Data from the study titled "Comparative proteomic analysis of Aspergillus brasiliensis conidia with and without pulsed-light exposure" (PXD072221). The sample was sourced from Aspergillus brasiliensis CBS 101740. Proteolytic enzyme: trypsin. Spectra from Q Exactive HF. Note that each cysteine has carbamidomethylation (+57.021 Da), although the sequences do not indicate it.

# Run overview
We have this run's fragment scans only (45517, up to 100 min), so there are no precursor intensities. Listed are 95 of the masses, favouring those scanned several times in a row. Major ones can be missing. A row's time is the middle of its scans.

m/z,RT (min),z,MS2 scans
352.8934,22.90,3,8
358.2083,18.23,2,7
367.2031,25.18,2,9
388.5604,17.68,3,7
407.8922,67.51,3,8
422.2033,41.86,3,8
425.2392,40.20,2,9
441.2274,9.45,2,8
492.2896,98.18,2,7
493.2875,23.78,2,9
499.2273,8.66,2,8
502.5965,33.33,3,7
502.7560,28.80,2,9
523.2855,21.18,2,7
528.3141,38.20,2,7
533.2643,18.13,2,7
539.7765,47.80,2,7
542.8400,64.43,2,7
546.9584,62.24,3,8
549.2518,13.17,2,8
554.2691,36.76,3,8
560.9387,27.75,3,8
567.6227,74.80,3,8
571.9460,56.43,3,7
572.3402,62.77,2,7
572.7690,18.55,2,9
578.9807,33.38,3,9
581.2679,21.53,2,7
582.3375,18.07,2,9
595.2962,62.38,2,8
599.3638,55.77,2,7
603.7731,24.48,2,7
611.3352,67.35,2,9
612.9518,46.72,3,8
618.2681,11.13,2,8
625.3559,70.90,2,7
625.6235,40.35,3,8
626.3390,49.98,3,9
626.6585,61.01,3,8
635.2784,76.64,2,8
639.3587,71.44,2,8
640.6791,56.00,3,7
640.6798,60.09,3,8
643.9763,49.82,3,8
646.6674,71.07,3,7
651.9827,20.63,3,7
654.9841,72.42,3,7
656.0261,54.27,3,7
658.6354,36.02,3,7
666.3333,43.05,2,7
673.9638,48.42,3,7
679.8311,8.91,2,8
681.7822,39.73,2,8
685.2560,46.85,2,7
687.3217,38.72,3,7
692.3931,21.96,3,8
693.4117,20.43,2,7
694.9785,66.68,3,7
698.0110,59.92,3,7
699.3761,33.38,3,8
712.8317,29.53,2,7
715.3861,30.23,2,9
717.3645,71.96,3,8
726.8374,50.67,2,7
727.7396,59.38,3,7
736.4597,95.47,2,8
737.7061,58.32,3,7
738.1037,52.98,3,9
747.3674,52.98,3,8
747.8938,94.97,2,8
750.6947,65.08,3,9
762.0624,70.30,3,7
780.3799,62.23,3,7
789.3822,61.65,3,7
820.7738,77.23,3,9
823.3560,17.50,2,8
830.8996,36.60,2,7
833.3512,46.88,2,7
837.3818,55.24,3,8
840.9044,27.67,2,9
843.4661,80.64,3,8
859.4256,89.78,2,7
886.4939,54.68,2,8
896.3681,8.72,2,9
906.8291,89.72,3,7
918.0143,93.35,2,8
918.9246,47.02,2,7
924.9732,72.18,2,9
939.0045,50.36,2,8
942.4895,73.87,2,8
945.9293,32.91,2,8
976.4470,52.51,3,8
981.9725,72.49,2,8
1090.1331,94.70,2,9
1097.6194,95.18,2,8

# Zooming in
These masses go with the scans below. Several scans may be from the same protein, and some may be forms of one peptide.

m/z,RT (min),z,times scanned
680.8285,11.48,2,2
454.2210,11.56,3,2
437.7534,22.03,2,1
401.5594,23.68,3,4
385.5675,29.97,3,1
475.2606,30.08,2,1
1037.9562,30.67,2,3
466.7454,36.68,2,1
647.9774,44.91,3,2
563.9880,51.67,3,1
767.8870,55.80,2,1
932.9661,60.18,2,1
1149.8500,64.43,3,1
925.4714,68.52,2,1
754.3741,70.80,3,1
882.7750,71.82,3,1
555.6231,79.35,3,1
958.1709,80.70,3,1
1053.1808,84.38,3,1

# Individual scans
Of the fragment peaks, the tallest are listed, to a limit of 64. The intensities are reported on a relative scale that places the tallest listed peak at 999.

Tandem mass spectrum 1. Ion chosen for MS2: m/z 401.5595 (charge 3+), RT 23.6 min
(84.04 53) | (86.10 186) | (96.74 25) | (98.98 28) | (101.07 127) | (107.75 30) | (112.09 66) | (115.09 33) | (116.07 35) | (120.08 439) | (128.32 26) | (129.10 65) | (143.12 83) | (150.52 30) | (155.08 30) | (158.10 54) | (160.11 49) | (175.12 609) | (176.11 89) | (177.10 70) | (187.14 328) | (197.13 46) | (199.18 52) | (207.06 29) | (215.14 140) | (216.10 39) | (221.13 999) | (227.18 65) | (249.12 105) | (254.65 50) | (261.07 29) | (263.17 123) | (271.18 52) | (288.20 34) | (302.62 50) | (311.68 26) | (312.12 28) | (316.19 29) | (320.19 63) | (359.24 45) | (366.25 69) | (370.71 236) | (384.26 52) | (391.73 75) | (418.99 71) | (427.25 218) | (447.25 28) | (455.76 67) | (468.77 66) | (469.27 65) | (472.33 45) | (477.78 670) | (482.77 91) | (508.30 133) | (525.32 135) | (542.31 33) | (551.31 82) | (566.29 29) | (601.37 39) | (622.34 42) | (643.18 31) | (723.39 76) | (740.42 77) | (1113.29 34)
Peptide: TFTLTNPPRR (0.99)
Fragment matches: a2 = 221.13 | y8²⁺ = 477.78 | y1 = 175.12 | F immonium = 120.08 | TL-CO internal = 187.14 | y6²⁺ = 370.71 | y7²⁺ = 427.25 | L/I immonium = 86.10 | TL internal = 215.14 | y4 = 525.32 | y4-NH3 = 508.30 | y4²⁺ = 263.17 | b2 = 249.12 | y9²⁺ = 551.31 | y6 = 740.42 | y6-NH3 = 723.39 | R-NH3 immonium = 112.09 | y8-H2O²⁺ = 468.77 | y8-NH3²⁺ = 469.27 | y5²⁺ = 320.19 | y1-NH3 = 158.10 | y4-NH3²⁺ = 254.65 | TL-H2O internal = 197.13 | y5-NH3 = 622.34 | TN internal = 216.10 | y9-H2O²⁺ = 542.31 | TLT internal = 316.19 | y5-NH3²⁺ = 311.68

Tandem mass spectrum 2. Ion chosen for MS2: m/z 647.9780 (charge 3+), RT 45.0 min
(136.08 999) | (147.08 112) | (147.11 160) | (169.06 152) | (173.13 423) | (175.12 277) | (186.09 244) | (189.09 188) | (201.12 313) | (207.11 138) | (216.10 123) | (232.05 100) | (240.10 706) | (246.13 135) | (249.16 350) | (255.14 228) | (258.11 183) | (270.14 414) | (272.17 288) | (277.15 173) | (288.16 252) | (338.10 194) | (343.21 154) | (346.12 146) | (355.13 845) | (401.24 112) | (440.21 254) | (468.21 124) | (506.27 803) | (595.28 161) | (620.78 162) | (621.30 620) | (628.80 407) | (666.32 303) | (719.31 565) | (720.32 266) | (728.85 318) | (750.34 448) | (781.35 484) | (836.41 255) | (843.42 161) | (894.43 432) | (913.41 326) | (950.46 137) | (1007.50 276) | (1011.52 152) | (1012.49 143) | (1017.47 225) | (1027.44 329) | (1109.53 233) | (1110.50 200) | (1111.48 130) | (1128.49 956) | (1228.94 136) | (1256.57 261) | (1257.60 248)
Peptide: EQDISIKTNYEDYAPR (0.99)
Fragment matches: Y immonium = 136.08 | y9 = 1128.49 | b3-H2O = 355.13 | y4 = 506.27 | b2-H2O = 240.10 | y5 = 621.30 | y6 = 750.34 | IS-CO internal = 173.13 | y10²⁺ = 628.80 | y8 = 1027.44 | y7 = 913.41 | y12²⁺ = 728.85 | IS internal = 201.12 | y2 = 272.17 | y1 = 175.12 | y10 = 1256.57 | y2-NH3 = 255.14 | b2 = 258.11 | y3 = 343.21 | b9-H2O = 1011.52 | b9-NH3 = 1012.49 | y9-NH3 = 1111.48 | b4-H2O = 468.21 | TN internal = 216.10

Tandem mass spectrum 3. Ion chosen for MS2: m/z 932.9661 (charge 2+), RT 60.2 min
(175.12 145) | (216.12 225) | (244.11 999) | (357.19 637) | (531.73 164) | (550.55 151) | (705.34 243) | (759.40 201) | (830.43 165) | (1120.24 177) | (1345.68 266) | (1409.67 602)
Peptide: GWIVPAYTM(+15.99)APNSNSLK (0.90)
Fragment matches: b2 = 244.11 | b3 = 357.19 | y13 = 1409.67 | y13-CH4SO = 1345.68 | y13²⁺ = 705.34 | a2 = 216.12 | y7 = 759.40 | y8 = 830.43

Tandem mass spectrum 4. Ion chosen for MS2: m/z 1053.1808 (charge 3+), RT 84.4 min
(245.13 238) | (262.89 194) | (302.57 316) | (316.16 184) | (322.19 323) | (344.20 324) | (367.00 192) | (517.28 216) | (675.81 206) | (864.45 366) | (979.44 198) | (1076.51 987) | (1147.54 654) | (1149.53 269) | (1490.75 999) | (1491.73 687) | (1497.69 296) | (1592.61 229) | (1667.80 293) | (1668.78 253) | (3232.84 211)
Peptide: GIDCPIHVDAASGGFVAPFVAPDLQWDFR (0.90)
Fragment matches: y12 = 1490.75 | y8 = 1076.51 | y9 = 1147.54 | y6 = 864.45 | PFV internal = 344.20 | y2 = 322.19 | b15 = 1497.69 | b17 = 1667.80 | b11 = 1149.53 | PF internal = 245.13 | b14²⁺ = 675.81

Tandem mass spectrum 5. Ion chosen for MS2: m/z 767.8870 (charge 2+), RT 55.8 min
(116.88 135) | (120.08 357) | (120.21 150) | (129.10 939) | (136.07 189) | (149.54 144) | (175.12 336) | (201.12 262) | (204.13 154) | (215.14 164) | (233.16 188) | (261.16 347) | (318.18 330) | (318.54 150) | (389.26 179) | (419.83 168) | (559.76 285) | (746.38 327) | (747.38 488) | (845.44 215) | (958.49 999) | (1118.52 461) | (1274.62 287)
Peptide: FLGVCPNSDVISAR (0.90)
Fragment matches: y9 = 958.49 | y10 = 1118.52 | F immonium = 120.08 | b2 = 261.16 | y1 = 175.12 | b3 = 318.18 | y12 = 1274.62 | y10²⁺ = 559.76 | IS internal = 201.12 | a2 = 233.16

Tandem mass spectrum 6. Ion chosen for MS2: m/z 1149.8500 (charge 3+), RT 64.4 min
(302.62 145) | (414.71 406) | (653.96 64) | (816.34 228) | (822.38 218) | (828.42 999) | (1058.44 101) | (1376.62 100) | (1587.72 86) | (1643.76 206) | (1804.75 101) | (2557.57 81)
Peptide: FKPLDTTTDGFECEYPGLGNDFDPPSEKDR (0.60)
Fragment matches: y7 = 828.42 | y7²⁺ = 414.71 | y15²⁺ = 822.38 | y15 = 1643.76 | b15 = 1804.75 | y12 = 1376.62

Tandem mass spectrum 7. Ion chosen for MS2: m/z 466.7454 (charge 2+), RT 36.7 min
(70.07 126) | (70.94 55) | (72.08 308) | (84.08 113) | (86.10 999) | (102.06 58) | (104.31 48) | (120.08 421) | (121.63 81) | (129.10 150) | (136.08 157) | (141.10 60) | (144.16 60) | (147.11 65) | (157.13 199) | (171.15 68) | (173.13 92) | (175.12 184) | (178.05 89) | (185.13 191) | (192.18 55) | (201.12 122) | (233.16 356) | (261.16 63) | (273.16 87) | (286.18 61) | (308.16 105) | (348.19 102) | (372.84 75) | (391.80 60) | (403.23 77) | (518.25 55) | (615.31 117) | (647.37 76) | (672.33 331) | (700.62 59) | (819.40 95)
Peptide: LFGPDEVR (0.99)
Fragment matches: L/I immonium = 86.10 | F immonium = 120.08 | a2 = 233.16 | y6 = 672.33 | V immonium = 72.08 | y1 = 175.12 | P immonium = 70.07 | y5 = 615.31 | y5²⁺ = 308.16 | y7 = 819.40 | y3 = 403.23 | b2 = 261.16 | E immonium = 102.06 | y4 = 518.25

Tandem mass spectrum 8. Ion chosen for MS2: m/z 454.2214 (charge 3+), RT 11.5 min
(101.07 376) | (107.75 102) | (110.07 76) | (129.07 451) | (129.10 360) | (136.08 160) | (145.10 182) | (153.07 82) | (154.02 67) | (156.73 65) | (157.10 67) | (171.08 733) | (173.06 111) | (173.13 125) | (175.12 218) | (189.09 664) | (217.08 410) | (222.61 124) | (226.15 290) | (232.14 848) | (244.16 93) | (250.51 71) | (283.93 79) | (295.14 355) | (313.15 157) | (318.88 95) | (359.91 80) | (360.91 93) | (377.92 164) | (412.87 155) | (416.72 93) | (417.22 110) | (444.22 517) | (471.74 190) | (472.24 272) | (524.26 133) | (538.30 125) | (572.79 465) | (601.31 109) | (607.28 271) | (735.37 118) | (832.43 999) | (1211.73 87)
Peptide: TDPSQPKYPDGR (0.99)
Fragment matches: y7 = 832.43 | y2 = 232.14 | a2 = 189.09 | y4 = 444.22 | y10²⁺ = 572.79 | b2 = 217.08 | Q immonium = 101.07 | y5-H2O²⁺ = 295.14 | PK internal = 226.15 | y8-NH3²⁺ = 472.24 | y5 = 607.28 | y1 = 175.12 | y8-H2O²⁺ = 471.74 | Y immonium = 136.08 | PSQ internal = 313.15 | y9²⁺ = 524.26 | PSQPK internal = 538.30 | y4²⁺ = 222.61 | y6 = 735.37 | DG internal = 173.06 | y7²⁺ = 416.72

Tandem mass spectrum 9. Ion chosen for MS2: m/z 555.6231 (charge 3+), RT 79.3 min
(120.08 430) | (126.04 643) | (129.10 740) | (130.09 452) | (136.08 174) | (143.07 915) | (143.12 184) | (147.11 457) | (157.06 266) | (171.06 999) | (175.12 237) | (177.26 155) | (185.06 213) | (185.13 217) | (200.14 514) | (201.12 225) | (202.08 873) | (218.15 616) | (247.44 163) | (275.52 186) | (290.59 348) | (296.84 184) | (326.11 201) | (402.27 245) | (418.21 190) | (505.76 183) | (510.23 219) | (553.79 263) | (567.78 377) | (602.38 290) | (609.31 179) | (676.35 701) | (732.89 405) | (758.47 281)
Peptide: unassigned

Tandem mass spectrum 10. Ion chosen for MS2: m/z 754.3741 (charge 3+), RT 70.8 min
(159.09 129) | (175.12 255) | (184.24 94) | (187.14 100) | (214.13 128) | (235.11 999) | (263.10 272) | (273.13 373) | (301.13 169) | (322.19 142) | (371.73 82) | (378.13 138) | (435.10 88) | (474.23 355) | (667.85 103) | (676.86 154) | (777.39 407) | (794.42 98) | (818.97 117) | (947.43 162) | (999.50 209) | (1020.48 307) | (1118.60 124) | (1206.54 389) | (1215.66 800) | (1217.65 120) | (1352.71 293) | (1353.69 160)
Peptide: DFDSCVAIHPTSAEELVTLR selected as M+1 (0.90)
Fragment matches: a2 = 235.11 | y11 = 1215.66 | y12 = 1352.71 | b2 = 263.10 | y1 = 175.12 | y18²⁺ = 999.50 | y12²⁺ = 676.86 | AIH internal = 322.19 | b3 = 378.13 | y10 = 1118.60 | y12-H2O²⁺ = 667.85

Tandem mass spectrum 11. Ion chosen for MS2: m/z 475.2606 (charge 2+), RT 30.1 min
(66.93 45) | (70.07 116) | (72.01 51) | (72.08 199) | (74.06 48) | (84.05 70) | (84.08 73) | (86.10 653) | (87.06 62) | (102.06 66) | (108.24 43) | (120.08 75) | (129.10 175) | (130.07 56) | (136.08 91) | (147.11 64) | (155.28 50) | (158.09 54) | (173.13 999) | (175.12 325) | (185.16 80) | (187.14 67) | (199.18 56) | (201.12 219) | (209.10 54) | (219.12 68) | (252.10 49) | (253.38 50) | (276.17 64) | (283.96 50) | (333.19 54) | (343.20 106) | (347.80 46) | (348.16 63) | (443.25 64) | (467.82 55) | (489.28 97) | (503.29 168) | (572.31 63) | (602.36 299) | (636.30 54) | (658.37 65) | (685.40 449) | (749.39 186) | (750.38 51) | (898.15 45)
Peptide: SIM(+15.99)VNITR (0.99)
Fragment matches: a2 = 173.13 | L/I immonium = 86.10 | y6-CH4SO = 685.40 | y1 = 175.12 | y5 = 602.36 | b2 = 201.12 | V immonium = 72.08 | y6 = 749.39 | y4 = 503.29 | y2 = 276.17 | b3 = 348.16 | N immonium = 87.06 | y1-NH3 = 158.09 | T immonium = 74.06

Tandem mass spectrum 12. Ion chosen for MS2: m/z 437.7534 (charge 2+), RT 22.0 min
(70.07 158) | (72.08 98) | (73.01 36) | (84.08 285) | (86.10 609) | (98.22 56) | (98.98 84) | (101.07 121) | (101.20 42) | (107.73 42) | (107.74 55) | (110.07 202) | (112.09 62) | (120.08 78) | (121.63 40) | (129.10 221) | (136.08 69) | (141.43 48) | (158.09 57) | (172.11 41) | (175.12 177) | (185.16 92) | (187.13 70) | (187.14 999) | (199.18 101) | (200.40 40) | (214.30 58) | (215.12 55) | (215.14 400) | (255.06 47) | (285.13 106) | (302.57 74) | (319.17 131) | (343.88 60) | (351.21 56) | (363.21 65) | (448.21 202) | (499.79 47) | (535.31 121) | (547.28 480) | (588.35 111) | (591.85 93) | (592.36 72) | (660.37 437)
Peptide: TLIVESGR (0.99)
Fragment matches: a2 = 187.14 | L/I immonium = 86.10 | y5 = 547.28 | y6 = 660.37 | b2 = 215.14 | y4 = 448.21 | y1 = 175.12 | y3 = 319.17 | V immonium = 72.08 | R-NH3 immonium = 112.09 | y1-NH3 = 158.09 | y2-NH3 = 215.12

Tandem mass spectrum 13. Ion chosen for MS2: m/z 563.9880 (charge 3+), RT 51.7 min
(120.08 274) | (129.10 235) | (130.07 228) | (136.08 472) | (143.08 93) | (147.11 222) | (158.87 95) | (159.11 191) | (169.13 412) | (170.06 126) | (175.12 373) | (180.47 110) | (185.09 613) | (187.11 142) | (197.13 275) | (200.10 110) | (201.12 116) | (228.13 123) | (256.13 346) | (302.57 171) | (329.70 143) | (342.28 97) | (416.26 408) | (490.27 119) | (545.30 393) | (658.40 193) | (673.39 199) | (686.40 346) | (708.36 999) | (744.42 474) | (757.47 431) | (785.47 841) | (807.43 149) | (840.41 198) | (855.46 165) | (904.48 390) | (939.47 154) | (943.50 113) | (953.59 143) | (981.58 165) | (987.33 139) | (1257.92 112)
Peptide: LGYRPVVPVYEGLAR selected as M+1 (0.99)
Fragment matches: y6 = 708.36 | b7 = 785.47 | Y immonium = 136.08 | a7 = 757.47 | PV-CO internal = 169.13 | y4 = 416.26 | y5 = 545.30 | y8 = 904.48 | y1 = 175.12 | b6 = 686.40 | PV internal = 197.13 | a6 = 658.40 | b9 = 981.58 | y7 = 807.43 | a9 = 953.59 | b4 = 490.27

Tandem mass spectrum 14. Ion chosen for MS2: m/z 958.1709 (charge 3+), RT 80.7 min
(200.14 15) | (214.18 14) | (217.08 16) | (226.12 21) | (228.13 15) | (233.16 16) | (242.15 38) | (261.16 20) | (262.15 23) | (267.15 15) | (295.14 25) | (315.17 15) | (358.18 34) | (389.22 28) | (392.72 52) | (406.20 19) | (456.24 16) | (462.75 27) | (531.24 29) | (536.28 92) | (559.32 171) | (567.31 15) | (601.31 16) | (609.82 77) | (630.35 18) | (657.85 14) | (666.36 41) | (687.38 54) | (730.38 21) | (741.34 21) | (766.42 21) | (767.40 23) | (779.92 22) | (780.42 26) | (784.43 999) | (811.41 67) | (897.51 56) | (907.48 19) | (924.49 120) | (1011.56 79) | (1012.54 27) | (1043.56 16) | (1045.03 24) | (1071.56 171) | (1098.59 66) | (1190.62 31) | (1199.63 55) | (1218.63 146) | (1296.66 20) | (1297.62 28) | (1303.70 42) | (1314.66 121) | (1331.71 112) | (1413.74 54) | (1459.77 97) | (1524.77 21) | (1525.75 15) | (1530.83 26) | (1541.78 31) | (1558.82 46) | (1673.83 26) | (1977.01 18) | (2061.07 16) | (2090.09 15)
Peptide: NSRPLNEIFFLQVDTSNIPGAPSLSR (0.99)
Fragment matches: y8 = 784.43 | y5 = 559.32 | b9 = 1071.56 | b10 = 1218.63 | y13 = 1314.66 | b8 = 924.49 | b11 = 1331.71 | b12 = 1459.77 | b9²⁺ = 536.28 | y10 = 1011.56 | b10²⁺ = 609.82 | b7 = 811.41 | y11 = 1098.59 | y9 = 897.51 | y12 = 1199.63 | y7 = 687.38 | y14 = 1413.74 | y8²⁺ = 392.72 | b13 = 1558.82 | b11²⁺ = 666.36 | LQ internal = 242.15 | b3 = 358.18 | y15 = 1541.78 | y13-NH3 = 1297.62 | FLQ internal = 389.22 | b8²⁺ = 462.75 | b13²⁺ 13C = 780.42 | FF internal = 295.14 | b18²⁺ = 1045.03 | y8-NH3 = 767.40 | y2 = 262.15 | b13²⁺ = 779.92 | PGA internal = 226.12 | y8-H2O = 766.42 | y15-NH3 = 1524.77 | b12²⁺ = 730.38 | y13-H2O = 1296.66 | IF internal = 261.16 | b7²⁺ = 406.20 | IF-CO internal = 233.16 | a9 = 1043.56 | b10-NH3²⁺ = 601.31 | LQVD internal = 456.24 | DT internal = 217.08 | PLNEI internal = 567.31 | LN-CO internal = 200.14 | SNI internal = 315.17 | LN internal = 228.13 | FF-CO internal = 267.15 | b11-NH3²⁺ = 657.85

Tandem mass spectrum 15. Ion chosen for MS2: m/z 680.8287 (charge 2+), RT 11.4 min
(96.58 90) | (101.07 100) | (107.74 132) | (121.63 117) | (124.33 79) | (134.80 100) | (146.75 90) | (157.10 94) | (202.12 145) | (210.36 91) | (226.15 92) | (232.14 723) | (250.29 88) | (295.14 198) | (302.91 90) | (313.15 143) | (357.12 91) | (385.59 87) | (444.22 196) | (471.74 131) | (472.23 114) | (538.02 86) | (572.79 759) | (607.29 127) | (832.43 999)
The same neutral mass as scan 8, in a different charge state and at about the same time. Shared peaks include scan 8's y2, y4, y5, y7 and y10²⁺.
Peptide: TDPSQPKYPDGR (0.90)
Fragment matches: y7 = 832.43 | y10²⁺ = 572.79 | y2 = 232.14 | PSQ-H2O internal = 295.14 | y4 = 444.22 | PSQ internal = 313.15 | y8-H2O²⁺ = 471.74 | y5 = 607.29 | y8-NH3²⁺ = 472.23 | Q immonium = 101.07 | PK internal = 226.15

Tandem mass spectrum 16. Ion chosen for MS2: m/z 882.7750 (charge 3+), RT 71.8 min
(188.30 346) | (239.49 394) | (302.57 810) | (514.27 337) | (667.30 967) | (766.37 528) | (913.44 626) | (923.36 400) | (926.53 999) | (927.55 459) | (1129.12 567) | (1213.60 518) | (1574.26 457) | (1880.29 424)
Peptide: LGVSSAHIYGVEVNTGFFVGNYGEK selected as M+2 (0.60)
Fragment matches: y6 = 667.30 | y8 = 913.44 | y7 = 766.37 | b12 = 1213.60

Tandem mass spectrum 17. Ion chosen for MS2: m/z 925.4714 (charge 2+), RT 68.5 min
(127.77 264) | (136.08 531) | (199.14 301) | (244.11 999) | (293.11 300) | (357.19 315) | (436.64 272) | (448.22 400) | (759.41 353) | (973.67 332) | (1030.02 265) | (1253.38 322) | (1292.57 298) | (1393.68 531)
Peptide: GWIVPAYTMAPNSNSLK selected as M+1 (0.90)
Fragment matches: b2 = 244.11 | Y immonium = 136.08 | y13 = 1393.68 | y7 = 759.41 | b3 = 357.19

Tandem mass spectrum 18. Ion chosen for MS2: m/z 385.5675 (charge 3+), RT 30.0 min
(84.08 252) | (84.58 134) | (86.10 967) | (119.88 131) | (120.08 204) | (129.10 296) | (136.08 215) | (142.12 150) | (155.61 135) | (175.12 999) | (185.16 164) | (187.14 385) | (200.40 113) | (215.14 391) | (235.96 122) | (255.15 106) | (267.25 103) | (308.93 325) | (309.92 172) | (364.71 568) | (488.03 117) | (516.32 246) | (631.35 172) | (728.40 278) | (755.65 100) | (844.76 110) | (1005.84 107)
Peptide: LTLVPDGGVKR (0.99)
Fragment matches: y1 = 175.12 | L/I immonium = 86.10 | y7²⁺ = 364.71 | b2 = 215.14 | a2 = 187.14 | y7 = 728.40 | K-NH3 immonium = 84.08 | y5 = 516.32 | y6 = 631.35

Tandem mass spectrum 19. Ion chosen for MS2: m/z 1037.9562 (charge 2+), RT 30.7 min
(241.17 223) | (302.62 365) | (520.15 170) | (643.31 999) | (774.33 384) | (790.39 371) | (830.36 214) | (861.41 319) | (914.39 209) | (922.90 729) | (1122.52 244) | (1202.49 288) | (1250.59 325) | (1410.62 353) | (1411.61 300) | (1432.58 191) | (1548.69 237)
Peptide: TEPAEHCQNFAFPQNER (0.99)
Fragment matches: y5 = 643.31 | y15²⁺ = 922.90 | y12²⁺ = 774.33 | y6 = 790.39 | y11 = 1410.62 | y10 = 1250.59 | y7 = 861.41 | y9 = 1122.52 | y13-NH3²⁺ = 830.36 | y15-NH3²⁺ = 914.39 | b12 = 1432.58

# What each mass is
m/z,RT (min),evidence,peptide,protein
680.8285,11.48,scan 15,TDPSQPKYPDGR,Multicopper oxidase (A0A1L9UEW8)
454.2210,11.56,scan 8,TDPSQPKYPDGR,Multicopper oxidase (A0A1L9UEW8)
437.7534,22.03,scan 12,TLIVESGR,Glutathione reductase (A0A1L9U9Z1)
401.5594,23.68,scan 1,TFTLTNPPRR,Multicopper oxidase (A0A1L9UEW8)
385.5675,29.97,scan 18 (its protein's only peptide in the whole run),LTLVPDGGVKR,allantoicase (A0A1L9UW84) (rests on one peptide)
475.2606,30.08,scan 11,SIM(+15.99)VNITR,Glutamate decarboxylase (A0A1L9UNV4)
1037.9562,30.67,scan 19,TEPAEHCQNFAFPQNER,Multicopper oxidase (A0A1L9UEW8)
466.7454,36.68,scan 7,LFGPDEVR,Glutathione reductase (A0A1L9U9Z1)
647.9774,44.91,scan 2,EQDISIKTNYEDYAPR,Multicopper oxidase (A0A1L9UEW8)
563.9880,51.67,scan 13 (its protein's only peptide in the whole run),LGYRPVVPVYEGLAR selected as M+1,"Sterol-4-alpha-carboxylate 3-dehydrogenase ERG26, decarboxylating (A0A1L9UBA4) (rests on one peptide)"
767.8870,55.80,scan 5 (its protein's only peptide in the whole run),FLGVCPNSDVISAR,mRNA cap guanine-N(7) methyltransferase (A0A1L9V1D2) (rests on one peptide)
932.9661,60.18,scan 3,GWIVPAYTM(+15.99)APNSNSLK,Glutamate decarboxylase (A0A1L9UNV4)
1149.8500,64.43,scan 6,FKPLDTTTDGFECEYPGLGNDFDPPSEKDR (uncertain),"Multicopper oxidase (A0A1L9UEW8), if the peptide is right"
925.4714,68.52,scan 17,GWIVPAYTMAPNSNSLK selected as M+1,Glutamate decarboxylase (A0A1L9UNV4)
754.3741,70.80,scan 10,DFDSCVAIHPTSAEELVTLR selected as M+1,Glutathione reductase (A0A1L9U9Z1)
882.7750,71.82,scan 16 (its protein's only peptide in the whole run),LGVSSAHIYGVEVNTGFFVGNYGEK selected as M+2 (uncertain),"allantoicase (A0A1L9UW84), if the peptide is right (rests on one peptide)"
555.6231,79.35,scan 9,not assigned,-
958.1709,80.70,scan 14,NSRPLNEIFFLQVDTSNIPGAPSLSR,Uncharacterized protein (A0A1L9UM59)
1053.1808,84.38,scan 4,GIDCPIHVDAASGGFVAPFVAPDLQWDFR,Glutamate decarboxylase (A0A1L9UNV4)

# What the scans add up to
- Scans 1, 2, 8, 15 and 19: 4 peptides of Multicopper oxidase (ASPBRDRAFT_197903, A0A1L9UEW8). These scans cover residues 126-141, 153-164, 409-425 and 616-625 of its 716 residues. Scan 6 may belong here too.
- Scans 3, 4, 11 and 17: 3 peptides of Glutamate decarboxylase (ASPBRDRAFT_121266, A0A1L9UNV4). These scans cover residues 253-281, 359-366 and 420-436 of its 515 residues.
- Scans 7, 10 and 12: 3 peptides of Glutathione reductase (ASPBRDRAFT_33102, A0A1L9U9Z1). These scans cover residues 123-130, 429-436 and 541-560 of its 560 residues.